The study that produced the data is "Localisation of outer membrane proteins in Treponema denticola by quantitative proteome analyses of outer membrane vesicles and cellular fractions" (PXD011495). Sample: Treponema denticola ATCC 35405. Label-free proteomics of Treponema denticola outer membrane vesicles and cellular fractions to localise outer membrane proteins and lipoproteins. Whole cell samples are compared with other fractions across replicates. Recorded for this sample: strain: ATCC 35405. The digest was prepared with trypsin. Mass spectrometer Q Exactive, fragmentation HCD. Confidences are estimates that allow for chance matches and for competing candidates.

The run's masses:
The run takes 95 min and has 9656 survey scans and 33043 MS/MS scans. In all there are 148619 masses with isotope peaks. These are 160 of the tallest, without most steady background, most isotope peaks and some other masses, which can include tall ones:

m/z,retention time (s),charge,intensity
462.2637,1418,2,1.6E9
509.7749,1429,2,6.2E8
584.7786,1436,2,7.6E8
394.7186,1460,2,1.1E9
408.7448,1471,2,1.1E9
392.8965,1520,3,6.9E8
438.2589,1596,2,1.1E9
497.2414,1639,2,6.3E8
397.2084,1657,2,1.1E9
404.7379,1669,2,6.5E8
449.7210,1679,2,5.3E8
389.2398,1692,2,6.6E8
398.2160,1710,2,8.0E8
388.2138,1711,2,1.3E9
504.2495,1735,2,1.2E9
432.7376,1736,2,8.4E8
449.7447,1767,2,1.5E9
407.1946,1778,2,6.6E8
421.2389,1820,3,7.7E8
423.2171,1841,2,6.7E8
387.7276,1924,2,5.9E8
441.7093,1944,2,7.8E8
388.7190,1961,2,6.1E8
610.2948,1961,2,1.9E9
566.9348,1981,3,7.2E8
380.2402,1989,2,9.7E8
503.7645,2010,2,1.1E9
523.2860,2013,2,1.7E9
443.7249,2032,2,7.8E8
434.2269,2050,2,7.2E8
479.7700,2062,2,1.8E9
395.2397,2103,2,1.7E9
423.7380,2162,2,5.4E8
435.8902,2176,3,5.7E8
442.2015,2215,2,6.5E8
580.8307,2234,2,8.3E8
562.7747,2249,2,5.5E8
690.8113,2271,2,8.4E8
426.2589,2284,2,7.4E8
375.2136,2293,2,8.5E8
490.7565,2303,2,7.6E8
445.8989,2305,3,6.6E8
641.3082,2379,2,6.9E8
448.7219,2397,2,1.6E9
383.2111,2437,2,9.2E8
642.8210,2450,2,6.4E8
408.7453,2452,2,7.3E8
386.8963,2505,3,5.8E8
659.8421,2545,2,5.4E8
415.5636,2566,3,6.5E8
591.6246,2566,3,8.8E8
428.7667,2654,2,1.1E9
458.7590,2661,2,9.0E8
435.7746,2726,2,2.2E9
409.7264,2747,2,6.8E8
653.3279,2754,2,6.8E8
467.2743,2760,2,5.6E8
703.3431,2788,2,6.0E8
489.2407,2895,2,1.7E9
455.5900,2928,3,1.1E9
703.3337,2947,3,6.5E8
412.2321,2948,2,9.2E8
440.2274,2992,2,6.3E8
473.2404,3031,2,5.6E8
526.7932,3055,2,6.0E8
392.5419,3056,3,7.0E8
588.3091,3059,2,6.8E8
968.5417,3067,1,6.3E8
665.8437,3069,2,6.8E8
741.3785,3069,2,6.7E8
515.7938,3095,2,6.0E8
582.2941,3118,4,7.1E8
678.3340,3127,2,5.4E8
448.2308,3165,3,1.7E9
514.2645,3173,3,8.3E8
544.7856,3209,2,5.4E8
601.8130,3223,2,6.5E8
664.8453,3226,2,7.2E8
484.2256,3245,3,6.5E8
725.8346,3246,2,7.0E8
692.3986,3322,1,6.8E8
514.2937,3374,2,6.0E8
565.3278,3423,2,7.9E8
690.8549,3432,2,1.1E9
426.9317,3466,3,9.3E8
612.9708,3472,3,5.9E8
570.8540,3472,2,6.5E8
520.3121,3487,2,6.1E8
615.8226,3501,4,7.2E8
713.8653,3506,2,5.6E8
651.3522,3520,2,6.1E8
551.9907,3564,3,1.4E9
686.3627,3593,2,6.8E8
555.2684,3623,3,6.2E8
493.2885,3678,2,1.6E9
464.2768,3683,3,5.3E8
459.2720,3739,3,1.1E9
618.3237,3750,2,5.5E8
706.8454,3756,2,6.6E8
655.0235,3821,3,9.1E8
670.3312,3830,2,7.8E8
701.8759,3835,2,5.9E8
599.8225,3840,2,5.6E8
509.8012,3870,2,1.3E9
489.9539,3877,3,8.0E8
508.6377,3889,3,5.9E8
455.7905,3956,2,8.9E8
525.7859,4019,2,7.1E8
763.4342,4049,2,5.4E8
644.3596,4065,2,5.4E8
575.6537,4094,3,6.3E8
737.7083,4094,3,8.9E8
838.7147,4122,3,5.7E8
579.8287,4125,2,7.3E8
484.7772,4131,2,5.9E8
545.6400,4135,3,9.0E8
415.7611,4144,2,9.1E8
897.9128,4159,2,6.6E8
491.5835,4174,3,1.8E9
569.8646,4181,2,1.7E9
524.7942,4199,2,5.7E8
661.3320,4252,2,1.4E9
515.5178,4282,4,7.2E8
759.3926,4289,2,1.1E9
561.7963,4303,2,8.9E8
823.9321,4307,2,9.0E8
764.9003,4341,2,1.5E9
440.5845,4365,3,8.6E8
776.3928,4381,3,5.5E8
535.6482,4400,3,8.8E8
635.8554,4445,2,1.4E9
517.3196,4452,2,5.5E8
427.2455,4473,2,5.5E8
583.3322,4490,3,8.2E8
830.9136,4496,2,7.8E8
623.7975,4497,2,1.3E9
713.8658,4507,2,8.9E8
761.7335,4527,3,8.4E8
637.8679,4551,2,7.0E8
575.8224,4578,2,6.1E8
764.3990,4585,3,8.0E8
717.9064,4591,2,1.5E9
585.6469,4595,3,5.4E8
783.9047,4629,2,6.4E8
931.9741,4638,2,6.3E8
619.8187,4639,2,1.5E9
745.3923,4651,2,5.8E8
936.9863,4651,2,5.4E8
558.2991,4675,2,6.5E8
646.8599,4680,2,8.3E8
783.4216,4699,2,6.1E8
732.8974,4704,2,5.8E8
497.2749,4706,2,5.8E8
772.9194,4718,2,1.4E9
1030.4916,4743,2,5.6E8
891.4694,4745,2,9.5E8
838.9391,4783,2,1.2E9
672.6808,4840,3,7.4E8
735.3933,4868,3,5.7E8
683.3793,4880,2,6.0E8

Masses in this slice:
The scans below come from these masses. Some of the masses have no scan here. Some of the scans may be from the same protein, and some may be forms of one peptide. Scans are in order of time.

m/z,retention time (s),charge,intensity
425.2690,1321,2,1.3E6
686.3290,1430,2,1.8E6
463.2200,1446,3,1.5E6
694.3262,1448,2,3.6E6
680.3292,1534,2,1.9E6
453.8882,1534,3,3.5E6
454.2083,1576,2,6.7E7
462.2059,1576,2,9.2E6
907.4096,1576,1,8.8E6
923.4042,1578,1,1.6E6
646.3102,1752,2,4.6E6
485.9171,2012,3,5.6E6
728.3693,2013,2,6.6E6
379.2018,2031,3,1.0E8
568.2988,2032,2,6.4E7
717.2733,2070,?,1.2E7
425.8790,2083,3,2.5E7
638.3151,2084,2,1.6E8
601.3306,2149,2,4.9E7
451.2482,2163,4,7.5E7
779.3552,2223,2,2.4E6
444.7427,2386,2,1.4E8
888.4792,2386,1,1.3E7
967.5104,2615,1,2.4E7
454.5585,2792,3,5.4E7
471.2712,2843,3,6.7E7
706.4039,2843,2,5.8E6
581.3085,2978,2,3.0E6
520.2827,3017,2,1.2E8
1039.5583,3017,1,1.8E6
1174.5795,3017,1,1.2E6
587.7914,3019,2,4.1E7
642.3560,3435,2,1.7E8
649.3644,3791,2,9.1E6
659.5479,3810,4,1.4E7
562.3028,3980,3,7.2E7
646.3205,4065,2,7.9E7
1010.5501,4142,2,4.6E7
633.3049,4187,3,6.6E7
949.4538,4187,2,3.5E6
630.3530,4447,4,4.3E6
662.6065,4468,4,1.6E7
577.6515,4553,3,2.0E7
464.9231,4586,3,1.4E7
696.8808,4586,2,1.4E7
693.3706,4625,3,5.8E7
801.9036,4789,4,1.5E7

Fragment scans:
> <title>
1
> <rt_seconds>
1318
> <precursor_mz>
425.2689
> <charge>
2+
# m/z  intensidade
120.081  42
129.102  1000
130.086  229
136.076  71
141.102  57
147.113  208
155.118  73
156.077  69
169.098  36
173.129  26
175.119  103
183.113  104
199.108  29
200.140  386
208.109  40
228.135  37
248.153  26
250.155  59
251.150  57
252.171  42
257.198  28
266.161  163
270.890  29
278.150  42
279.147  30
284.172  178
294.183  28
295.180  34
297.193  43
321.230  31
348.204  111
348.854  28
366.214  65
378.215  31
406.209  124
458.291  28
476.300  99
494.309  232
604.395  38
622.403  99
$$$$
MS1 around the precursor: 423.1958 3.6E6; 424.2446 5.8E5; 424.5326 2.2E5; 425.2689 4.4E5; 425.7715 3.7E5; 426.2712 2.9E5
What each peak is:
147.113: y1 +K
284.172: y2 +H
494.309: y4 +PL
622.403: y5 +K
228.135: b2 +NL
129.102: y1-18
130.086: y1-17
266.161: y2-18
476.300: y4-18
200.140: a2
348.204: internal PLH
Assignment: NLKPLHK (prob. 0.99)

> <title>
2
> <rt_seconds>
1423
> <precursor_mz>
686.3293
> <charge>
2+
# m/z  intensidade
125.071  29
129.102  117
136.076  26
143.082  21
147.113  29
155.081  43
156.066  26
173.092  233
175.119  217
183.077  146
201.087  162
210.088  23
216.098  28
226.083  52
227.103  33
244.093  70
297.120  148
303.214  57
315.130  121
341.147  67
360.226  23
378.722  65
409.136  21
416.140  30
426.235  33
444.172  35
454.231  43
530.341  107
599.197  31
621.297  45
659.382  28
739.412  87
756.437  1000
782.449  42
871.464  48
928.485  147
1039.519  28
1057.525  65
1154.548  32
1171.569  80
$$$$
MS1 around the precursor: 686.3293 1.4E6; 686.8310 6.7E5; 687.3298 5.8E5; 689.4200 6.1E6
What each peak is:
175.119: y1 +R
303.214: y2 +K
530.341: y4 +NI
659.382: y5 +E
756.437: y6 +P
378.722: y6(2+)
871.464: y7 +D
928.485: y8 +G
1057.525: y9 +E
1171.569: y10 +N
201.087: b2 +[Delta:H(2)C(2)]-SS
315.130: b3 +N
444.172: b4 +E
739.412: y6-17
1039.519: y9-18
1154.548: y10-17
621.297: y11-17(2+)
183.077: b2-18
297.120: b3-18
599.197: b6-17
173.092: a2
216.098: internal NE-28
226.083: internal NE-18
227.103: internal PE
244.093: internal NE
341.147: internal PEN
416.140: internal NEGD
454.231: internal PENI
Assignment: [Delta:H(2)C(2)]-SSNEGDPENIKR (prob. 0.85)

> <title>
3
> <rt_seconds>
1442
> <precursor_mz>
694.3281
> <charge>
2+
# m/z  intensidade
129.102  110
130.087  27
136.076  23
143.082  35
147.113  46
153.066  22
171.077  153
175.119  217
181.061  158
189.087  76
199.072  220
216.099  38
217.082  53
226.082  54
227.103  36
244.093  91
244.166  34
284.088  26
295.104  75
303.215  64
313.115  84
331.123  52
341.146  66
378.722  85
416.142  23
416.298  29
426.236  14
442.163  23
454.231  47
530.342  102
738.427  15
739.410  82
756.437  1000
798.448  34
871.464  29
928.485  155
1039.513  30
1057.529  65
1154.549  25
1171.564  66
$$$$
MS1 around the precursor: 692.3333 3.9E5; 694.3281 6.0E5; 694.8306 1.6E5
Against scan 2, the neutral mass is about 16.00 Da heavier. The peaks in common include scan 2's y2, y4, y6, y6(2+), y7, y8, y9 and y10. Moved by the same mass: that scan's b2 to 217.082, b3 to 331.123.
What each peak is:
175.119: y1 +R
303.215: y2 +K
416.298: y3 +I
530.342: y4 +N
756.437: y6 +PE
378.722: y6(2+)
871.464: y7 +D
928.485: y8 +G
1057.529: y9 +E
1171.564: y10 +N
217.082: b2 +[Acetyl]-SS
331.123: b3 +N
738.427: y6-18
739.410: y6-17
1039.513: y9-18
1154.549: y10-17
199.072: b2-18
313.115: b3-18
189.087: a2
216.099: internal NE-28
226.082: internal NE-18
227.103: internal PE
244.093: internal NE
341.146: internal PEN
416.142: internal NEGD
454.231: internal PENI
Assignment: [Acetyl]-SSNEGDPENIKR (prob. 0.85)

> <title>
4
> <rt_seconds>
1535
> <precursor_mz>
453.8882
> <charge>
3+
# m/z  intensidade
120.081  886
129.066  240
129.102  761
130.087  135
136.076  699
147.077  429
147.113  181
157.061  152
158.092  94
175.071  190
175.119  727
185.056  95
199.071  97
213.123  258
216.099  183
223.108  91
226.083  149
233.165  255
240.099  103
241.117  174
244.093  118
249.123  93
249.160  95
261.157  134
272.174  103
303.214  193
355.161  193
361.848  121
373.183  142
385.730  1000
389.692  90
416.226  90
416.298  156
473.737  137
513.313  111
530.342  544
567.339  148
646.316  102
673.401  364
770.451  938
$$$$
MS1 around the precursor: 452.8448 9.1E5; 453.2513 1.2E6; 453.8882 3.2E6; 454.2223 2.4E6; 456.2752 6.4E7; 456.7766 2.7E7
Compared with scan 2, the neutral mass is about 12.00 Da lighter. Recurring here: that scan's y1, y2 and y4.
What each peak is:
175.119: y1 +R
303.214: y2 +K
416.298: y3 +I
530.342: y4 +N
673.401: y5 +E[Methyl]
770.451: y6 +P
385.730: y6(2+)
175.071: b2 +SS
158.092: y1-17
513.313: y4-17
157.061: b2-18
147.077: a2
213.123: internal PE[Methyl]-28
216.099: internal NE-28
223.108: internal PE[Methyl]-18
226.083: internal NE-18
241.117: internal PE[Methyl]
244.093: internal NE
355.161: internal PE[Methyl]N
Assignment: SSNEGDPE[Methyl]NIKR (prob. 0.90)

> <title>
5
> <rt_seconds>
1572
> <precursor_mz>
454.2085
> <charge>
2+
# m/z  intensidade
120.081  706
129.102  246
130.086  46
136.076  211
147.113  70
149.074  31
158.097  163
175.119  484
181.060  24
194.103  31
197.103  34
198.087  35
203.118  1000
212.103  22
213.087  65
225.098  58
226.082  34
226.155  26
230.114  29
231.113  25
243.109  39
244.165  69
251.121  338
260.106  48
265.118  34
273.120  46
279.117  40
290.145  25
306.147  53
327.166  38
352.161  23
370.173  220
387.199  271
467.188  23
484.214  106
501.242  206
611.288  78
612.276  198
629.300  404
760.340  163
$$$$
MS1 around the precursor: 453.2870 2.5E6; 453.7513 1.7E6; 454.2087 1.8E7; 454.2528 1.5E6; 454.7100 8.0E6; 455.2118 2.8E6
What each peak is:
175.119: y1 +R
290.145: y2 +D
387.199: y3 +P
501.242: y4 +N
251.121: y4(2+)
629.300: y5 +Q
760.340: y6 +M
279.117: b2 +FM
273.120: y2-17
370.173: y3-17
484.214: y4-17
611.288: y5-18
612.276: y5-17
306.147: y5-18(2+)
212.103: internal NP
213.087: internal PD
243.109: internal QN
260.106: internal MQ
120.081: F immonium
Assignment: FMQNPDR (prob. 0.99)

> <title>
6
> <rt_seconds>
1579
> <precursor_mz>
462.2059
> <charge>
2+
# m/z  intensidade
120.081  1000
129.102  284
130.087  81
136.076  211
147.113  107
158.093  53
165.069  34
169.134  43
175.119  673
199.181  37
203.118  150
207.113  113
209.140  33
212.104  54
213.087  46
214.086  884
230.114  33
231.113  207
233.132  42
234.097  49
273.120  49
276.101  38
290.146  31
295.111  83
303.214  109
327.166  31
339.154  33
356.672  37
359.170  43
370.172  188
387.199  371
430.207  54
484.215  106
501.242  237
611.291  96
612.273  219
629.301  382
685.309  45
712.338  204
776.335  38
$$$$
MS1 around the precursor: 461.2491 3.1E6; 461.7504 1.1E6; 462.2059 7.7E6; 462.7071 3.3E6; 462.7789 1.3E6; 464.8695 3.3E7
Compared with scan 5, the neutral mass is about 15.99 Da heavier. Recurring here: that scan's y1, y2, y3, y4 and y5. Moved by the same mass: scan 5's b2 to 295.111, y6 to 776.335.
What each peak is:
175.119: y1 +R
290.146: y2 +D
387.199: y3 +P
501.242: y4 +N
629.301: y5 +Q
776.335: y6 +M[Oxidation]
295.111: b2 +FM[Oxidation]
158.093: y1-17
273.120: y2-17
370.172: y3-17
484.215: y4-17
611.291: y5-18
612.273: y5-17
712.338: y6-64
231.113: b2-64
359.170: b3-64
430.207: prec-64(2+)
212.104: internal NP
213.087: internal PD
276.101: internal M[Oxidation]Q
120.081: F immonium
Assignment: FM[Oxidation]QNPDR (prob. 0.99)

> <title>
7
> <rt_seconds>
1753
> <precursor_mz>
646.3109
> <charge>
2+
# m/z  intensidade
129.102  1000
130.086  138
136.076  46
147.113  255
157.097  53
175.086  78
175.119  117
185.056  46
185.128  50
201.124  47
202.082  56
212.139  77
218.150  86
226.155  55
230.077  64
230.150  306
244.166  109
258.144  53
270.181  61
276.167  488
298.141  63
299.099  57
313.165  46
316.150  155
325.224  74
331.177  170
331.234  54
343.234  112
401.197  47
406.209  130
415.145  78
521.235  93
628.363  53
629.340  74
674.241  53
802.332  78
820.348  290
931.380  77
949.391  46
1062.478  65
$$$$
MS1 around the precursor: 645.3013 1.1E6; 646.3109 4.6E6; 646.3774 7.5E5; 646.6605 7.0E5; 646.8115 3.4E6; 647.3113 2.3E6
What each peak is:
147.113: y1 +K
406.209: y3 +GW[Oxidation]
521.235: y4 +D
820.348: y7 +PSD
949.391: y8 +E
1062.478: y9 +I
230.150: b2 +TK
343.234: b3 +I
129.102: y1-18
130.086: y1-17
331.177: y2-18
802.332: y7-18
931.380: y8-18
212.139: b2-18
325.224: b3-18
276.167: b5-18(2+)
415.145: internal PSDD
674.241: internal PSDDGW[Oxidation]
Assignment: TKIEPSDDGW[Oxidation]K (prob. 0.75)

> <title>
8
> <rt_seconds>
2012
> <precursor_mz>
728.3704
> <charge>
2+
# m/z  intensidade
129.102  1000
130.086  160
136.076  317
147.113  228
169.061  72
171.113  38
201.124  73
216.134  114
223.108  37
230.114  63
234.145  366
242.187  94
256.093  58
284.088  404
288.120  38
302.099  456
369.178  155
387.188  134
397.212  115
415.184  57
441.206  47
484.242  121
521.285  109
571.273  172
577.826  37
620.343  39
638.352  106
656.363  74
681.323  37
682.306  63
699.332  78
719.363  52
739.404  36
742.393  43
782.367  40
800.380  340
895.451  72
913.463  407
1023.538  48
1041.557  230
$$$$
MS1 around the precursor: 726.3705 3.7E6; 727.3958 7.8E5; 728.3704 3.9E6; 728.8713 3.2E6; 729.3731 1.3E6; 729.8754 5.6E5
What each peak is:
147.113: y1 +K
234.145: y2 +S
397.212: y3 +Y
484.242: y4 +S
571.273: y5 +S
699.332: y6 +Q
800.380: y7 +T
913.463: y8 +L
1041.557: y9 +K
521.285: y9(2+)
577.826: y10(2+) +I
302.099: b3 +EGD
415.184: b4 +I
656.363: b6 +KL
129.102: y1-18
130.086: y1-17
216.134: y2-18
681.323: y6-18
682.306: y6-17
782.367: y7-18
895.451: y8-18
169.061: b2-18
284.088: b3-18
638.352: b6-18
739.404: b7-18
387.188: a4
719.363: prec-18(2+)
230.114: internal TQ
242.187: internal IK
136.076: Y immonium
Assignment: EGDIKLTQSSYSK (prob. 0.99)

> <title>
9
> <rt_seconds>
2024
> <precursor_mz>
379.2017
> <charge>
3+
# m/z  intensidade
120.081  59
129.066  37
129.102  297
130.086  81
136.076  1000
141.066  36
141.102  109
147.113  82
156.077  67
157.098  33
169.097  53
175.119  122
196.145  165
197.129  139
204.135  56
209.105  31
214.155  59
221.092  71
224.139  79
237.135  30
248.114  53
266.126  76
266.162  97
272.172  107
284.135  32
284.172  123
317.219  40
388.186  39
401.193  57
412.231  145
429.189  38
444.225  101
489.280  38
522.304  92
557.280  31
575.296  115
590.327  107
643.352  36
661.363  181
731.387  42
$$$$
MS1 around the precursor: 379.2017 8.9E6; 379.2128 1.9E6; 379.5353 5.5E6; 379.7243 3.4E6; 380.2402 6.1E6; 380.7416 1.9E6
What each peak is:
147.113: y1 +K
284.172: y2 +H
412.231: y4 +GA
575.296: y5 +Y
731.387: y7 +GV
129.102: y1-18
130.086: y1-17
266.162: y2-18
224.139: b2-18
388.186: b3-17
444.225: b4-18
214.155: a2
129.066: internal GA
157.098: internal GV
209.105: internal AH
221.092: internal YG
266.126: internal GAH
429.189: internal YGAH
136.076: Y immonium
Assignment: QLYGVYGAHK (prob. 0.99)

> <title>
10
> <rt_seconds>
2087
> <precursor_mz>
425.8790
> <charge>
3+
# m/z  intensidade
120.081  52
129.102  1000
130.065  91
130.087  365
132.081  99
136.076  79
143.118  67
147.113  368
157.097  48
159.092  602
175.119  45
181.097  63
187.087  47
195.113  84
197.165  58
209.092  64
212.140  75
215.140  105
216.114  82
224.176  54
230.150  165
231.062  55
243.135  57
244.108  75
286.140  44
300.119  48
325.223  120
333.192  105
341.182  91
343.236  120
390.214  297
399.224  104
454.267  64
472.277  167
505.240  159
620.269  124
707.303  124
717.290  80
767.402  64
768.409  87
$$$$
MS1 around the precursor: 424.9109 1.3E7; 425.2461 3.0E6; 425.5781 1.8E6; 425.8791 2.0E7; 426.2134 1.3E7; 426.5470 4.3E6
What each peak is:
147.113: y1 +K
333.192: y2 +W
390.214: y3 +G
505.240: y4 +D
620.269: y5 +D
707.303: y6 +S
230.150: b2 +TK
343.236: b3 +I
472.277: b4 +E
129.102: y1-18
130.087: y1-17
212.140: b2-18
325.223: b3-18
454.267: b4-18
215.140: internal IE-28
216.114: internal GW-28
231.062: internal DD
243.135: internal IE
244.108: internal GW
300.119: internal PSD
159.092: W immonium
Assignment: TKIEPSDDGWK (prob. 0.99)

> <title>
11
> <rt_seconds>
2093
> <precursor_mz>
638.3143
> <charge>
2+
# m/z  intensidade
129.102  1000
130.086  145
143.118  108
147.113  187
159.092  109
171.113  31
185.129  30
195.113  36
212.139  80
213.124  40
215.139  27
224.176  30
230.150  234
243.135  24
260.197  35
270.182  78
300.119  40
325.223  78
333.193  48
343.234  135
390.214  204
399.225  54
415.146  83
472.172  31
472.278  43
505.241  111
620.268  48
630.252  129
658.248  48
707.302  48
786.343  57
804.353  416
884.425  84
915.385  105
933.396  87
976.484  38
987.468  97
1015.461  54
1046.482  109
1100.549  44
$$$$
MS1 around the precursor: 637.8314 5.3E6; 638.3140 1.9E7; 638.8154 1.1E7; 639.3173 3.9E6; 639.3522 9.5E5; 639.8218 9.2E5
The same neutral mass as scan 10, in a different charge state and at about the same time. The peaks in common include that scan's b3, b4, y1, y2, y3, y4, y5 and y6.
What each peak is:
147.113: y1 +K
333.193: y2 +W
390.214: y3 +G
505.241: y4 +D
620.268: y5 +D
707.302: y6 +S
804.353: y7 +P
933.396: y8 +E
1046.482: y9 +I
230.150: b2 +TK
343.234: b3 +I
472.278: b4 +E
129.102: y1-18
130.086: y1-17
786.343: y7-18
915.385: y8-18
212.139: b2-18
213.124: b2-17
325.223: b3-18
215.139: internal IE-28
243.135: internal IE
300.119: internal PSD
415.146: internal PSDD
472.172: internal PSDDG
658.248: internal PSDDGW
159.092: W immonium
Assignment: TKIEPSDDGWK (prob. 0.99)

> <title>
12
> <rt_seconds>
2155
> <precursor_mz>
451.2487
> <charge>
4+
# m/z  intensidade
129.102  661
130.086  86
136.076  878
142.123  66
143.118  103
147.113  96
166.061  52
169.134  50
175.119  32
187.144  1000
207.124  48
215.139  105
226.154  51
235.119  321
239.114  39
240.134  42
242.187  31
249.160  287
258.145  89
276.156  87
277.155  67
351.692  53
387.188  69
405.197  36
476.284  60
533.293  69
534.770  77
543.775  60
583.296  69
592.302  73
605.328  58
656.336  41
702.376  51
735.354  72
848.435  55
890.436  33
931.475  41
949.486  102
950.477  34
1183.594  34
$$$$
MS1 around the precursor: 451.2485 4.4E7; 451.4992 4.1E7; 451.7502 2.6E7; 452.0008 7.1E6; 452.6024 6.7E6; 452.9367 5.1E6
What each peak is:
147.113: y1 +K
276.156: y2 +E
405.197: y3 +E
533.293: y4 +K
735.354: y6 +SD
848.435: y7 +L
949.486: y8 +T
543.775: y9(2+) +H
1183.594: y10 +P
592.302: y10(2+)
215.139: b2 +TL
129.102: y1-18
130.086: y1-17
258.145: y2-18
387.188: y3-18
931.475: y8-18
534.770: y9-18(2+)
583.296: y10-18(2+)
187.144: a2
207.124: internal PH-28
226.154: internal KP
235.119: internal PH
239.114: internal HT
242.187: internal LK
249.160: internal LY-28
277.155: internal LY
136.076: Y immonium
Assignment: TLYLKPHTLSDKEEK (prob. 0.99)

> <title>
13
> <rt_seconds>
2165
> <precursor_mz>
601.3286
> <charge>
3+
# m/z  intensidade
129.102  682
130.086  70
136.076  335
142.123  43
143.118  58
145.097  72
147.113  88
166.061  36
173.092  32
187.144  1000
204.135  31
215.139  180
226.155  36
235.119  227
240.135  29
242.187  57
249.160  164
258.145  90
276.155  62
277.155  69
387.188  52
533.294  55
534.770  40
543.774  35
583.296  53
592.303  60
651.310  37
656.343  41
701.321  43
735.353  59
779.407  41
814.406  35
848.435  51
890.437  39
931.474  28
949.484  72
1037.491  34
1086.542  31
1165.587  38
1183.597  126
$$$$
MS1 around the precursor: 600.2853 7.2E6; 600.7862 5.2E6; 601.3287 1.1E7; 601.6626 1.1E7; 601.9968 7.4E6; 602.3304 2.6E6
The same neutral mass as scan 12, at another charge and at about the same time. The peaks in common include that scan's y2, y4, y6, y7, y8, y9(2+), y10 and y10(2+).
What each peak is:
147.113: y1 +K
276.155: y2 +E
533.294: y4 +KE
735.353: y6 +SD
848.435: y7 +L
949.484: y8 +T
1086.542: y9 +H
543.774: y9(2+)
1183.597: y10 +P
592.303: y10(2+)
656.343: y11(2+) +K
215.139: b2 +TL
129.102: y1-18
130.086: y1-17
258.145: y2-18
387.188: y3-18
931.474: y8-18
534.770: y9-18(2+)
1165.587: y10-18
583.296: y10-18(2+)
187.144: a2
226.155: internal KP
235.119: internal PH
242.187: internal LK
249.160: internal LY-28
277.155: internal LY
651.310: internal PHTLSD
136.076: Y immonium
Assignment: TLYLKPHTLSDKEEK (prob. 0.99)

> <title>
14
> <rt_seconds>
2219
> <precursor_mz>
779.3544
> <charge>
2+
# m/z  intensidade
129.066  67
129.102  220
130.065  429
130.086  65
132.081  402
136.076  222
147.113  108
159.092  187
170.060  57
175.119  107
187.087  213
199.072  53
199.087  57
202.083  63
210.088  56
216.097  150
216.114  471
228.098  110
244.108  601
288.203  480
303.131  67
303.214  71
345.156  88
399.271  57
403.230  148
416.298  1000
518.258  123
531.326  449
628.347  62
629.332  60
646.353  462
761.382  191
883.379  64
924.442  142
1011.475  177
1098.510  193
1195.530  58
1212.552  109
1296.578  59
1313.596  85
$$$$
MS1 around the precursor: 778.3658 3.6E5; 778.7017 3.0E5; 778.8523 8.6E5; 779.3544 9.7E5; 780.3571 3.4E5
What each peak is: nothing assigned
Assignment: no peptide assigned

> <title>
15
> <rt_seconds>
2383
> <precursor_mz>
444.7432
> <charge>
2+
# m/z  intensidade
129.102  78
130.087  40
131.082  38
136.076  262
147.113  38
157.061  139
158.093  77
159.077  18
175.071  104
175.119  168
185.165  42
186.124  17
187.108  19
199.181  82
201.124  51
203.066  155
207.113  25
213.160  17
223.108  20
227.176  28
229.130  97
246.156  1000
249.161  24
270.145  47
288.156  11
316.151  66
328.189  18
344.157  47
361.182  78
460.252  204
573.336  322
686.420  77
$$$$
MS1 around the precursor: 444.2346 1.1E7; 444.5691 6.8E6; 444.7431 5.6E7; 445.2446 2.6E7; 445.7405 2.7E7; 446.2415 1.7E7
What each peak is:
175.119: y1 +R
246.156: y2 +A
361.182: y3 +D
460.252: y4 +V
573.336: y5 +I
686.420: y6 +I
203.066: b2 +SD
316.151: b3 +I
158.093: y1-17
229.130: y2-17
344.157: y3-17
175.071: a2
288.156: a3
185.165: internal IV-28
199.181: internal II-28
213.160: internal IV
227.176: internal II
328.189: internal IVD
Assignment: SDIIVDAR (prob. 0.99)

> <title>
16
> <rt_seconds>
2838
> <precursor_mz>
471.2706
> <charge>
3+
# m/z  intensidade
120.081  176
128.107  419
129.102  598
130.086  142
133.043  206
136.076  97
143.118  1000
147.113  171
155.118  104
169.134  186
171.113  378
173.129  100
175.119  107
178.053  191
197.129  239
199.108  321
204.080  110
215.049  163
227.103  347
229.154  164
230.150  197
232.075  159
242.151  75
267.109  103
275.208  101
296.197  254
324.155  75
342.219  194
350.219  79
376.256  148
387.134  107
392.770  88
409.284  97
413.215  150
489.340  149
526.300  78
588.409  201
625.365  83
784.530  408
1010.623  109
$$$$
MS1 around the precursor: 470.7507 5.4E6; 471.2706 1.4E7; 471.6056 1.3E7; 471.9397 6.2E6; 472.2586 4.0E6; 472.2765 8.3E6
What each peak is:
147.113: y1 +K
275.208: y2 +K
376.256: y3 +T
489.340: y4 +L
588.409: y5 +V
784.530: y7 +PV
392.770: y7(2+)
1010.623: y9 +PE
171.113: b2 +GL
242.151: b3 +A
129.102: y1-18
130.086: y1-17
143.118: a2
296.197: internal PVV
324.155: internal PEP
387.134: internal C[Carbamidomethyl]PE
409.284: internal PVVL
133.043: C(cam) immonium
Assignment: GLAC[Carbamidomethyl]PEPVVLTKK (prob. 0.99)

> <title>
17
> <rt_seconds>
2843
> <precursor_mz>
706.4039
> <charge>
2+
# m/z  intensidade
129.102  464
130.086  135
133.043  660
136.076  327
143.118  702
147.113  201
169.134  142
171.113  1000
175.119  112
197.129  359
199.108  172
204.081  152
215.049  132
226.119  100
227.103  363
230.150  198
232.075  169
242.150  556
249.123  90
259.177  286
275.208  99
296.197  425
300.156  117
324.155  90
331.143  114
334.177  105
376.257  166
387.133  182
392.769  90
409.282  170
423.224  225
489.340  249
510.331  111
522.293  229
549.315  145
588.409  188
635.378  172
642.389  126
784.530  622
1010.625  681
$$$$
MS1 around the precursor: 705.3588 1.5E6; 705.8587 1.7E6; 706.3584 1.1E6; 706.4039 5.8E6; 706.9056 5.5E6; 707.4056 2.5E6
Same neutral mass as scan 16, in a different charge state and at about the same time. The peaks in common include scan 16's y1, y2, y3, y4, y5, y7, y7(2+) and y9.
What each peak is:
147.113: y1 +K
275.208: y2 +K
376.257: y3 +T
489.340: y4 +L
588.409: y5 +V
784.530: y7 +PV
392.769: y7(2+)
1010.625: y9 +PE
171.113: b2 +GL
242.150: b3 +A
129.102: y1-18
130.086: y1-17
143.118: a2
169.134: internal PV-28
197.129: internal PV
199.108: internal PE-28
204.081: internal AC[Carbamidomethyl]-28
227.103: internal PE
230.150: internal TK
232.075: internal AC[Carbamidomethyl]
296.197: internal PVV
324.155: internal PEP
387.133: internal C[Carbamidomethyl]PE
409.282: internal PVVL
423.224: internal PEPV
510.331: internal PVVLT
522.293: internal PEPVV
635.378: internal PEPVVL
133.043: C(cam) immonium
Assignment: GLAC[Carbamidomethyl]PEPVVLTKK (prob. 0.99)

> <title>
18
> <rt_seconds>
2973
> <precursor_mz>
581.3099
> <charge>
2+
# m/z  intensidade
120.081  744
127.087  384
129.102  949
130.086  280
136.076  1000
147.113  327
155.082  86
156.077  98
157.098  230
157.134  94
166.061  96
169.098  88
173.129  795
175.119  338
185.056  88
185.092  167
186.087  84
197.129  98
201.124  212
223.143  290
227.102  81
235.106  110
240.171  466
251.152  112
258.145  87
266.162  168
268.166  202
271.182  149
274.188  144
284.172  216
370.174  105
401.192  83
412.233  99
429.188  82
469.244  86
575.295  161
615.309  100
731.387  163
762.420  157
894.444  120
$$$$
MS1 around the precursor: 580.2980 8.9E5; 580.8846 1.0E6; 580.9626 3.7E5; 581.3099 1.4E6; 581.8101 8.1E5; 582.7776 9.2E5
Compared with scan 9, this peptide measures about 26.02 Da heavier. The peaks in common include that scan's y1, y2, y4, y5 and y7.
What each peak is:
147.113: y1 +K
284.172: y2 +H
412.233: y4 +GA
575.295: y5 +Y
731.387: y7 +GV
894.444: y8 +Y
155.082: b1 +[Delta:H(2)C(2)]-Q
268.166: b2 +L
129.102: y1-18
130.086: y1-17
266.162: y2-18
127.087: a1
240.171: a2
429.188: internal YGAH
136.076: Y immonium
Assignment: [Delta:H(2)C(2)]-QLYGVYGAHK (prob. 0.90)

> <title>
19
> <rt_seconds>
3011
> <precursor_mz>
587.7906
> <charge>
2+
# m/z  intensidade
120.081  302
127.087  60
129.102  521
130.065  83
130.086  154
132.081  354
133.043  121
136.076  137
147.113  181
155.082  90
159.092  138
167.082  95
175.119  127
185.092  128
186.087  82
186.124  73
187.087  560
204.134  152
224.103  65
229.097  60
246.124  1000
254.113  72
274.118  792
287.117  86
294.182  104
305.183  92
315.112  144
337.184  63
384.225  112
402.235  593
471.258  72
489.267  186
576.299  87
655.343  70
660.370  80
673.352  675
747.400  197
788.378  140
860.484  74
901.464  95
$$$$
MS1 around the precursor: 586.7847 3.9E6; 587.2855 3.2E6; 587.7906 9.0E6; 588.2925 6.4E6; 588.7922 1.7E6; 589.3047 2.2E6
What each peak is:
147.113: y1 +K
204.134: y2 +G
305.183: y3 +T
402.235: y4 +P
489.267: y5 +S
576.299: y6 +S
673.352: y7 +P
337.184: y7(2+)
788.378: y8 +D
901.464: y9 +I
274.118: b2 +SW
129.102: y1-18
130.086: y1-17
186.124: y2-18
384.225: y4-18
471.258: y5-18
655.343: y7-18
246.124: a2
167.082: internal PS-18
185.092: internal PS
159.092: W immonium
Assignment: SWIDPSSPTGK (prob. 0.99)

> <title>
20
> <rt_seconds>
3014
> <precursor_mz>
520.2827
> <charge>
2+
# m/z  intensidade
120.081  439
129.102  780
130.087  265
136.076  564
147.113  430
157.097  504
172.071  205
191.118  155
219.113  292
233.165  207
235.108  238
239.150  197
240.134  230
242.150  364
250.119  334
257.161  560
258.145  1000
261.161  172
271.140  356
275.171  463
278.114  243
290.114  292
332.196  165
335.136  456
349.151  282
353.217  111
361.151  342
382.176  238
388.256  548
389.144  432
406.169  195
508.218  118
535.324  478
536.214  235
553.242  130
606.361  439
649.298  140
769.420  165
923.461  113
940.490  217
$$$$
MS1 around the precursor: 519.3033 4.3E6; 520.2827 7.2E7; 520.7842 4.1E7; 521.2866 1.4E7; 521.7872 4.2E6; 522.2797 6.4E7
What each peak is:
147.113: y1 +K
275.171: y2 +Q
388.256: y3 +L
535.324: y4 +F
606.361: y5 +A
769.420: y6 +Y
940.490: y8 +GN
157.097: b2 +VG
271.140: b3 +N
130.087: y1-17
257.161: y2-18
258.145: y2-17
923.461: y8-17
129.102: a2
172.071: internal GN
191.118: internal AF-28
219.113: internal AF
233.165: internal FL-28
235.108: internal YA
242.150: internal LQ
250.119: internal NY-28
261.161: internal FL
278.114: internal NY
332.196: internal AFL
335.136: internal GNY
349.151: internal NYA
382.176: internal YAF
406.169: internal GNYA
120.081: F immonium
136.076: Y immonium
Assignment: VGNYAFLQK (prob. 0.99)

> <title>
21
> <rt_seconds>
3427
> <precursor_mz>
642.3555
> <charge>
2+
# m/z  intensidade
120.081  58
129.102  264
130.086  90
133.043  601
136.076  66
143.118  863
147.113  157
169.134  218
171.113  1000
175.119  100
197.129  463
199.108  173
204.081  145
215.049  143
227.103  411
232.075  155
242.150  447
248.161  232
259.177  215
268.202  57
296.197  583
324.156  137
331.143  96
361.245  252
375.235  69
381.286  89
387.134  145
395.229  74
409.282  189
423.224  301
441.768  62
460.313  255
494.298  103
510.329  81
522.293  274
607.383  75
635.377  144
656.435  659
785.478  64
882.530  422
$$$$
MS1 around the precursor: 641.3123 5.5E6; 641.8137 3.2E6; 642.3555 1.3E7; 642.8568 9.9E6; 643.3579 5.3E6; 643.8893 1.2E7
Compared with scan 16, this peptide measures about 128.09 Da lighter. Shared peaks include scan 16's b2, b3 and y1. Moved by the same mass: scan 16's y3 to 248.161 (y2 here), y4 to 361.245 (y3 here), y5 to 460.313 (y4 here), y7 to 656.435 (y6 here), y9 to 882.530 (y8 here).
What each peak is:
147.113: y1 +K
248.161: y2 +T
361.245: y3 +L
460.313: y4 +V
656.435: y6 +PV
785.478: y7 +E
882.530: y8 +P
441.768: y8(2+)
171.113: b2 +GL
242.150: b3 +A
129.102: y1-18
130.086: y1-17
143.118: a2
169.134: internal PV-28
197.129: internal PV
199.108: internal PE-28
204.081: internal AC[Carbamidomethyl]-28
227.103: internal PE
232.075: internal AC[Carbamidomethyl]
296.197: internal PVV
324.156: internal PEP
387.134: internal C[Carbamidomethyl]PE
409.282: internal PVVL
423.224: internal PEPV
510.329: internal PVVLT
522.293: internal PEPVV
635.377: internal PEPVVL
133.043: C(cam) immonium
Assignment: GLAC[Carbamidomethyl]PEPVVLTK (prob. 0.99)

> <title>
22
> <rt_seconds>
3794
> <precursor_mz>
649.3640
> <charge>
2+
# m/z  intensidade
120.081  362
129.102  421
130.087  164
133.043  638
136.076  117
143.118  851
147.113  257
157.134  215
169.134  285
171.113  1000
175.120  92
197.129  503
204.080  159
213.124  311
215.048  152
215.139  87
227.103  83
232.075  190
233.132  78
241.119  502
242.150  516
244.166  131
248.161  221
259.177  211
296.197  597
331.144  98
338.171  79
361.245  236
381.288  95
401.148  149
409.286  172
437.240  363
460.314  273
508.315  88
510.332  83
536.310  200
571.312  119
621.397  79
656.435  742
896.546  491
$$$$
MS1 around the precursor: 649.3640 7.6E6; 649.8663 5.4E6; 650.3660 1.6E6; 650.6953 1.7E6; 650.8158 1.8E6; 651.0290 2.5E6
Against scan 21, the neutral mass is about 14.02 Da heavier. Recurring here: scan 21's b2, b3, y1, y2, y3, y4 and y6. Moved by the same mass: scan 21's y8 to 896.546.
What each peak is:
147.113: y1 +K
248.161: y2 +T
361.245: y3 +L
460.314: y4 +V
656.435: y6 +PV
896.546: y8 +PE[Methyl]
171.113: b2 +GL
242.150: b3 +A
129.102: y1-18
130.087: y1-17
143.118: a2
169.134: internal PV-28
197.129: internal PV
204.080: internal AC[Carbamidomethyl]-28
213.124: internal PE[Methyl]-28
215.139: internal LT
232.075: internal AC[Carbamidomethyl]
241.119: internal PE[Methyl]
296.197: internal PVV
338.171: internal PE[Methyl]P
401.148: internal C[Carbamidomethyl]PE[Methyl]
437.240: internal PE[Methyl]PV
510.332: internal PVVLT
536.310: internal PE[Methyl]PVV
133.043: C(cam) immonium
Assignment: GLAC[Carbamidomethyl]PE[Methyl]PVVLTK (prob. 0.90)

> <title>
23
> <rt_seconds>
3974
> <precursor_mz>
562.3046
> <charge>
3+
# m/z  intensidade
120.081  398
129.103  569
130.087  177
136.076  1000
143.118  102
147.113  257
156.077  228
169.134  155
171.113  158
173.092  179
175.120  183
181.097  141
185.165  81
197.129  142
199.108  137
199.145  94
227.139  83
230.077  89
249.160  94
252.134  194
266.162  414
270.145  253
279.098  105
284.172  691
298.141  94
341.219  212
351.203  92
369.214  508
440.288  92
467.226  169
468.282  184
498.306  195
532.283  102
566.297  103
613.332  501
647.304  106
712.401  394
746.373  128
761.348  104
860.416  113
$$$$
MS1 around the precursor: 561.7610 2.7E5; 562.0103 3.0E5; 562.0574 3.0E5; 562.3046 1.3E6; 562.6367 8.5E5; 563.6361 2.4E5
What each peak is:
147.113: y1 +K
284.172: y2 +H
498.306: y4 +TI
613.332: y5 +D
712.401: y6 +V
197.129: b2 +VP
369.214: b4 +TA
468.282: b5 +V
746.373: b7 +YD
860.416: b8 +N
129.103: y1-18
130.087: y1-17
266.162: y2-18
351.203: b4-18
169.134: a2
341.219: a4
440.288: a5
143.118: internal AV-28
171.113: internal AV
173.092: internal TA
181.097: internal PT-18
199.108: internal PT
230.077: internal DN
252.134: internal PTA-18
270.145: internal PTA
279.098: internal YD
467.226: internal DTIH
647.304: internal PTAVYD
136.076: Y immonium
Assignment: VPTAVYDNLVDTIHK (prob. 0.98)

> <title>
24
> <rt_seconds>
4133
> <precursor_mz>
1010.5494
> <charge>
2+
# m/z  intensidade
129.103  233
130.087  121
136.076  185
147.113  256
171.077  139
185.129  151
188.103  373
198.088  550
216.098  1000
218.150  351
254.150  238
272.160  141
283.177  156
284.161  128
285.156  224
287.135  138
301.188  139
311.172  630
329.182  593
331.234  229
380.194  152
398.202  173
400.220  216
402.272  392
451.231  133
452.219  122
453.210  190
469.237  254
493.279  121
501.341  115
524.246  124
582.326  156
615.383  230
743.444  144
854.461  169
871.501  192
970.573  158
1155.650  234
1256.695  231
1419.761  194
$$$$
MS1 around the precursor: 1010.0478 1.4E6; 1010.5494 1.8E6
What each peak is:
147.113: y1 +K
218.150: y2 +A
331.234: y3 +L
402.272: y4 +A
501.341: y5 +V
615.383: y6 +N
743.444: y7 +Q
871.501: y8 +Q
970.573: y9 +V
1155.650: y11 +GQ
1256.695: y12 +T
1419.761: y13 +Y
216.098: b2 +NT
329.182: b3 +I
400.220: b4 +A
129.103: y1-18
130.087: y1-17
198.088: b2-18
311.172: b3-18
469.237: b5-18
582.326: b6-18
188.103: a2
301.188: a3
185.129: internal IA
254.150: internal IAS-18
272.160: internal IAS
285.156: internal GQV
287.135: internal TGQ
136.076: Y immonium
Assignment: NTIASLYTGQVQQNVALAK at M+1 (prob. 0.99)

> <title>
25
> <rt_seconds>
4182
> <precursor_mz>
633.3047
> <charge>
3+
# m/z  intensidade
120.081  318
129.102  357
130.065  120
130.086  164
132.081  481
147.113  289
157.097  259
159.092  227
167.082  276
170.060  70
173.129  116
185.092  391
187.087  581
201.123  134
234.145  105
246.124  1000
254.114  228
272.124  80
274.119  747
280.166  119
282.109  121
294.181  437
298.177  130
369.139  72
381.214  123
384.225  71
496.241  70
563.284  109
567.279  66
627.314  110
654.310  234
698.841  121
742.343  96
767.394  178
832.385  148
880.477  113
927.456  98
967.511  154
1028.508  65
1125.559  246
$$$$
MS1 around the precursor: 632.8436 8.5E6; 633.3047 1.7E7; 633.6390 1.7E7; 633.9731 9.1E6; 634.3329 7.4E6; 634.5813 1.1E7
Compared with scan 19, the neutral mass is about 723.33 Da heavier. Shared peaks include scan 19's b2 and y1. Shifted by that mass, divided by the ion's charge: scan 19's y2 to 927.456 (y8 here), y3 to 1028.508 (y9 here), y4 to 1125.559 (y10 here), y7(2+) to 698.841 (y13(2+) here).
What each peak is:
147.113: y1 +K
294.181: y2 +F
627.314: y5 +FAD
742.343: y6 +D
927.456: y8 +GK
1028.508: y9 +T
1125.559: y10 +P
563.284: y10(2+)
698.841: y13(2+) +PSS
274.119: b2 +SW
129.102: y1-18
130.086: y1-17
246.124: a2
157.097: internal PS-28
167.082: internal PS-18
185.092: internal PS
254.114: internal PSS-18
272.124: internal PSS
384.225: internal PTGK
120.081: F immonium
159.092: W immonium
Assignment: SWIDPSSPTGKDFADFK (prob. 0.99)
Likely interfering peptide: LSPSLLSADFSK [z=2] - b2 201.123, y2 234.145, b3 298.177, y3 381.214, y4 496.241, y5 567.279, y6 654.310, y7 767.394, y8 880.477, y9 967.511

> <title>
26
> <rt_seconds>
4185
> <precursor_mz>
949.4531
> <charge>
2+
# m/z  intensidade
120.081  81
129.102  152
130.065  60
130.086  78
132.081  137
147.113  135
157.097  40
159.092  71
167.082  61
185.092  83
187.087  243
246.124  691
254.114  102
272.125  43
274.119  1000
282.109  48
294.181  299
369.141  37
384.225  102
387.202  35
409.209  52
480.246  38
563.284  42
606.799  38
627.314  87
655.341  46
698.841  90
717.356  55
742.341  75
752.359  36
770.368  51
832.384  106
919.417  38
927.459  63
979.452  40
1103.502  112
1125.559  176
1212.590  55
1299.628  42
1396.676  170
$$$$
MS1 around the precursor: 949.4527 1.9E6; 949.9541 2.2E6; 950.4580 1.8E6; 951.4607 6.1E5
The same neutral mass as scan 25, in a different charge state and at about the same time. Recurring here: that scan's y1, y2, y5, y6, y8, y10, y10(2+) and y13(2+).
What each peak is:
147.113: y1 +K
294.181: y2 +F
409.209: y3 +D
480.246: y4 +A
627.314: y5 +F
742.341: y6 +D
927.459: y8 +GK
1125.559: y10 +PT
563.284: y10(2+)
1212.590: y11 +S
606.799: y11(2+)
1299.628: y12 +S
1396.676: y13 +P
698.841: y13(2+)
274.119: b2 +SW
387.202: b3 +I
129.102: y1-18
130.086: y1-17
246.124: a2
157.097: internal PS-28
167.082: internal PS-18
185.092: internal PS
254.114: internal PSS-18
272.125: internal PSS
384.225: internal PTGK
120.081: F immonium
159.092: W immonium
Assignment: SWIDPSSPTGKDFADFK (prob. 0.99)

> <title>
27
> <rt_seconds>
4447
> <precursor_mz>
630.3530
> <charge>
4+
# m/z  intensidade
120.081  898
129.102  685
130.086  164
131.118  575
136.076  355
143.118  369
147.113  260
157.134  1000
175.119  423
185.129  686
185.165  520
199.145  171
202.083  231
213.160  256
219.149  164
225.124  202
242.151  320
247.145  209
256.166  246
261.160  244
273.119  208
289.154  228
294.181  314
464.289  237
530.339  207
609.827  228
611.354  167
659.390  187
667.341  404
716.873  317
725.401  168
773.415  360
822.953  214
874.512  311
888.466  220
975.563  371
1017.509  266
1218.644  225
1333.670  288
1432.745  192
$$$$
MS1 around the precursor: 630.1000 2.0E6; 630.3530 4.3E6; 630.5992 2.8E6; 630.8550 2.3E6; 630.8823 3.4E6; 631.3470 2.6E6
What each peak is:
175.119: y1 +R
530.339: y4 +NIK
659.390: y5 +E
874.512: y7 +SK
975.563: y8 +T
1218.644: y10 +NE
609.827: y10(2+)
1333.670: y11 +D
667.341: y11(2+)
1432.745: y12 +V
716.873: y12(2+)
773.415: y13(2+) +L
822.953: y14(2+) +V
185.129: b2 +AL
256.166: b3 +A
157.134: a2
185.165: internal VL-28
199.145: internal VV
202.083: internal NS
213.160: internal VL
219.149: internal FV-28
247.145: internal FV
273.119: internal NSA
120.081: F immonium
Assignment: ALAVNSAFVVLVDNETSKENIKR at M+1 (prob. 0.85)

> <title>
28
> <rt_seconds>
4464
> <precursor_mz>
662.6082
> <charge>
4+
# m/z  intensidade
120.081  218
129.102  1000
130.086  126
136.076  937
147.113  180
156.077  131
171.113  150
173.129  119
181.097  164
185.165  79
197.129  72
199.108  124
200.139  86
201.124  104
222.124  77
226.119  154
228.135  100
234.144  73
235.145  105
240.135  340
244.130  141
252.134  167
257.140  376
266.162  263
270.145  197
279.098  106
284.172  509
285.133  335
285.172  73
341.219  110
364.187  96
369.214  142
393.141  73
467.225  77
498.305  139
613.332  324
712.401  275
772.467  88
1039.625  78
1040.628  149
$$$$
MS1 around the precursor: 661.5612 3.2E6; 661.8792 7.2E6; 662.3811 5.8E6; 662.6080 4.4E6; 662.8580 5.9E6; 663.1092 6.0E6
Compared with scan 23, the neutral mass is about 962.51 Da heavier. Recurring here: that scan's y1, y2, y4, y5 and y6.
What each peak is:
147.113: y1 +K
284.172: y2 +H
498.305: y4 +TI
613.332: y5 +D
712.401: y6 +V
129.102: y1-18
130.086: y1-17
266.162: y2-18
240.135: b2-18
252.134: internal PTA-18
270.145: internal PTA
364.187: internal SLY
369.214: internal VPTA
393.141: internal YDN
467.225: internal DTIH
136.076: Y immonium
Assignment: EKSLYVDKVPTAVYDNLVDTIHK (prob. 0.60)

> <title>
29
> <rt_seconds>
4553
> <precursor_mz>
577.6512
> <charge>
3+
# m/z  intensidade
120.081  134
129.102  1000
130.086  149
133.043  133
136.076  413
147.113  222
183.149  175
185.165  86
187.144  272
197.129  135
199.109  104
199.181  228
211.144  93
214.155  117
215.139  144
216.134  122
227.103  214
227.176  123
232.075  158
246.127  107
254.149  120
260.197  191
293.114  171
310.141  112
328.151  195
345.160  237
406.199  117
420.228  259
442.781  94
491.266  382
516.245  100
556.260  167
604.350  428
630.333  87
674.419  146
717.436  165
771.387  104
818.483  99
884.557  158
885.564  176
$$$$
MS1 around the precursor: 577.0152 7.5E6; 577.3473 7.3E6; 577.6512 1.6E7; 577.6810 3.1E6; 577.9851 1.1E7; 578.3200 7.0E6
What each peak is:
147.113: y1 +K
260.197: y2 +L
420.228: y3 +C[Carbamidomethyl]
491.266: y4 +A
604.350: y5 +L
717.436: y6 +L
818.483: y7 +T
216.134: b2 +SK
771.387: b7
129.102: y1-18
130.086: y1-17
199.109: b2-17
310.141: internal PET-18
328.151: internal PET
345.160: internal LAC[Carbamidomethyl]
556.260: internal PETID
133.043: C(cam) immonium
Assignment: SKPETIDAATLLAC[Carbamidomethyl]LK (prob. 0.99)

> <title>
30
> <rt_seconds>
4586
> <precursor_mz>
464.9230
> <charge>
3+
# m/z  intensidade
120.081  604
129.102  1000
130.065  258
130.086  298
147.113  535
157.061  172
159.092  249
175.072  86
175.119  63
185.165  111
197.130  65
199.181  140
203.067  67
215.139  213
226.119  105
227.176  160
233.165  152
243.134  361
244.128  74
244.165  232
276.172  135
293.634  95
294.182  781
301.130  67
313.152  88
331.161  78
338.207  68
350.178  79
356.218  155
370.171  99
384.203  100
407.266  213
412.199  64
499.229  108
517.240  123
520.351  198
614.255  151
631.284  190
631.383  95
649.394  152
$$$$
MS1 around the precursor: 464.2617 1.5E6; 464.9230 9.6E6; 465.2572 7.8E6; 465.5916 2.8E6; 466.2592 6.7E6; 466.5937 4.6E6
What each peak is:
147.113: y1 +K
294.182: y2 +F
407.266: y3 +L
520.351: y4 +L
649.394: y5 +E
203.067: b2 +SD
331.161: b3 +K
517.240: b4 +W
631.284: b5 +N
129.102: y1-18
130.086: y1-17
276.172: y2-18
631.383: y5-18
313.152: b3-18
499.229: b4-18
614.255: b5-17
175.072: a2
199.181: internal LL-28
215.139: internal IE-28
227.176: internal LL
243.134: internal IE
244.128: internal DK
301.130: internal WN
338.207: internal IEL-18
356.218: internal IEL
120.081: F immonium
159.092: W immonium
Assignment: SDKWNIELLFK (prob. 0.99)

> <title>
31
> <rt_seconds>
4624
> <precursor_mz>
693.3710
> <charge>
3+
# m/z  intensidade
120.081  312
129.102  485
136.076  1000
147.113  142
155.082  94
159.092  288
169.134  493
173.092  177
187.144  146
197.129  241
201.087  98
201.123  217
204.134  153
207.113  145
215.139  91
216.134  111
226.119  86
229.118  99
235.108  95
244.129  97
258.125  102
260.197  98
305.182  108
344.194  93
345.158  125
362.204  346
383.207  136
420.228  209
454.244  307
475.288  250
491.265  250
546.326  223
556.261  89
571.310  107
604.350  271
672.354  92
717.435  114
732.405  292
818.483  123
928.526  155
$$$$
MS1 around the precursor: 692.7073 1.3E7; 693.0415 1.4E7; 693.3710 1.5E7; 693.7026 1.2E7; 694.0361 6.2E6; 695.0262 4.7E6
Against scan 29, the neutral mass is about 347.16 Da heavier. The peaks in common include scan 29's y1, y2, y3, y4, y5, y6 and y7.
What each peak is:
147.113: y1 +K
260.197: y2 +L
420.228: y3 +C[Carbamidomethyl]
491.265: y4 +A
604.350: y5 +L
717.435: y6 +L
818.483: y7 +T
201.087: b2 +EA
129.102: y1-18
173.092: a2
226.119: internal AAT-18
244.129: internal AAT
345.158: internal LAC[Carbamidomethyl]
556.261: internal PETID
120.081: F immonium
Assignment: EAFSKPETIDAATLLAC[Carbamidomethyl]LK (prob. 0.90)

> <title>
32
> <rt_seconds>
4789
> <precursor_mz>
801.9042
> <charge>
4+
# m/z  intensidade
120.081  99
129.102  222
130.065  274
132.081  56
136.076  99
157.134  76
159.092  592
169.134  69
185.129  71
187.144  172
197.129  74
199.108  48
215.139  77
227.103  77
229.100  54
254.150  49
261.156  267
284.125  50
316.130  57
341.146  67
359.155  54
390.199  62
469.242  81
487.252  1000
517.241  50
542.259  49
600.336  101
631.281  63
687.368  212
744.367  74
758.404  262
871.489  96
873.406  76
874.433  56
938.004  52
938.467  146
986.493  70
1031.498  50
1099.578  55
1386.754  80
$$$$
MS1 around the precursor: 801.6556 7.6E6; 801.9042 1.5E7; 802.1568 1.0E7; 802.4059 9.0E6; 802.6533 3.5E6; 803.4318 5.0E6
What each peak is:
261.156: y3 +GGK
390.199: y4 +E
487.252: y5 +P
600.336: y6 +I
687.368: y7 +S
758.404: y8 +A
871.489: y9 +L
517.241: b4
631.281: b5 +N
744.367: b6 +I
873.406: b7 +E
986.493: b8 +L
1099.578: b9 +L
938.467: b15(2+)
1031.498: b16(2+) +W
129.102: y1-18
469.242: y5-18
157.134: internal AL-28
185.129: internal AL
199.108: internal PE-28
227.103: internal PE
284.125: internal PEG
316.130: internal EW
341.146: internal PEGG
120.081: F immonium
159.092: W immonium
Assignment: SDKWNIELLFKNEEEWEAALASIPEGGK at M+1 (prob. 0.99)

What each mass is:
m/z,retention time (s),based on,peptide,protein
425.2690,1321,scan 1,NLKPLHK,pepF
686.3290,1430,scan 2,[Delta:H(2)C(2)]-SSNEGDPENIKR,pepF
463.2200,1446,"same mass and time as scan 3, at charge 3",[Acetyl]-SSNEGDPENIKR,pepF
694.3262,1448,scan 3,[Acetyl]-SSNEGDPENIKR,pepF
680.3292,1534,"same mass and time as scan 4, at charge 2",SSNEGDPE[Methyl]NIKR,pepF
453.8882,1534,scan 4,SSNEGDPE[Methyl]NIKR,pepF
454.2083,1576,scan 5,FMQNPDR,pepF
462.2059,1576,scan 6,FM[Oxidation]QNPDR,pepF
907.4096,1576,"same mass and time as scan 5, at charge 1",FMQNPDR,pepF
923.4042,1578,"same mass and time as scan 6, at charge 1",FM[Oxidation]QNPDR,pepF
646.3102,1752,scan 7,TKIEPSDDGW[Oxidation]K (uncertain),"UPF0033 domain-containing protein (Q73JR8), if the peptide is right"
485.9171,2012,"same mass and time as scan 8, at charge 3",EGDIKLTQSSYSK,pepF
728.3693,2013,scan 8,EGDIKLTQSSYSK,pepF
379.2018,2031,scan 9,QLYGVYGAHK,pepF
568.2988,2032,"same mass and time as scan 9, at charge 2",QLYGVYGAHK,pepF
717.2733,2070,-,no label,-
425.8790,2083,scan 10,TKIEPSDDGWK,UPF0033 domain-containing protein (Q73JR8)
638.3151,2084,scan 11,TKIEPSDDGWK,UPF0033 domain-containing protein (Q73JR8)
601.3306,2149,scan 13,TLYLKPHTLSDKEEK,pepF
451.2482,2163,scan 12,TLYLKPHTLSDKEEK,pepF
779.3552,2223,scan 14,no label,-
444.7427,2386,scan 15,SDIIVDAR,UPF0033 domain-containing protein (Q73JR8)
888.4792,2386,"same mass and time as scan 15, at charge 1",SDIIVDAR,UPF0033 domain-containing protein (Q73JR8)
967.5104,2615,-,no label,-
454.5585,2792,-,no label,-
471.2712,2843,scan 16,GLAC[Carbamidomethyl]PEPVVLTKK,UPF0033 domain-containing protein (Q73JR8)
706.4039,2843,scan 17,GLAC[Carbamidomethyl]PEPVVLTKK,UPF0033 domain-containing protein (Q73JR8)
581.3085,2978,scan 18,[Delta:H(2)C(2)]-QLYGVYGAHK,pepF
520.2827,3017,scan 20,VGNYAFLQK,pepF
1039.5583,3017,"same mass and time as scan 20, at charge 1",VGNYAFLQK,pepF
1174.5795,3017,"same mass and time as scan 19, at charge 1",SWIDPSSPTGK,pepF
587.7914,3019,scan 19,SWIDPSSPTGK,pepF
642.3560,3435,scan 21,GLAC[Carbamidomethyl]PEPVVLTK,UPF0033 domain-containing protein (Q73JR8)
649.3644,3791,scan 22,GLAC[Carbamidomethyl]PE[Methyl]PVVLTK,UPF0033 domain-containing protein (Q73JR8)
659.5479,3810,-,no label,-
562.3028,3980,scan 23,VPTAVYDNLVDTIHK,pepF
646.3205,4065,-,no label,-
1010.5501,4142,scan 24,NTIASLYTGQVQQNVALAK at M+1,pepF
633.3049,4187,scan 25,SWIDPSSPTGKDFADFK,pepF
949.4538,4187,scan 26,SWIDPSSPTGKDFADFK,pepF
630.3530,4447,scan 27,ALAVNSAFVVLVDNETSKENIKR at M+1,UPF0033 domain-containing protein (Q73JR8)
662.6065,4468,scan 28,EKSLYVDKVPTAVYDNLVDTIHK (uncertain),"pepF, if the peptide is right"
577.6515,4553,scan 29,SKPETIDAATLLAC[Carbamidomethyl]LK,pepF
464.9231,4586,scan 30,SDKWNIELLFK,pepF
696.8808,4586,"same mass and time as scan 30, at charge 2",SDKWNIELLFK,pepF
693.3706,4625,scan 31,EAFSKPETIDAATLLAC[Carbamidomethyl]LK,pepF
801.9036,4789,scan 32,SDKWNIELLFKNEEEWEAALASIPEGGK at M+1,pepF

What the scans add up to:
- Scans 1, 2, 3, 4, 5, 6, 8, 9, 12, 13, 18, 19, 20, 23, 24, 25, 26, 29, 30, 31 and 32: 15 peptides of Oligopeptidase F (pepF, Q73JD6). These scans cover residues 32-59, 66-84, 96-116, 148-164, 170-184, 217-236, 245-273 and 290-311 of its 629 residues. Scan 28 may belong here too.
- Scans 10, 11, 15, 16, 17, 21, 22 and 27: 5 peptides of UPF0033 domain-containing protein (TDE_2466, Q73JR8). These scans cover residues 2-45 and 54-64 of its 69 residues. Scan 7 may belong here too.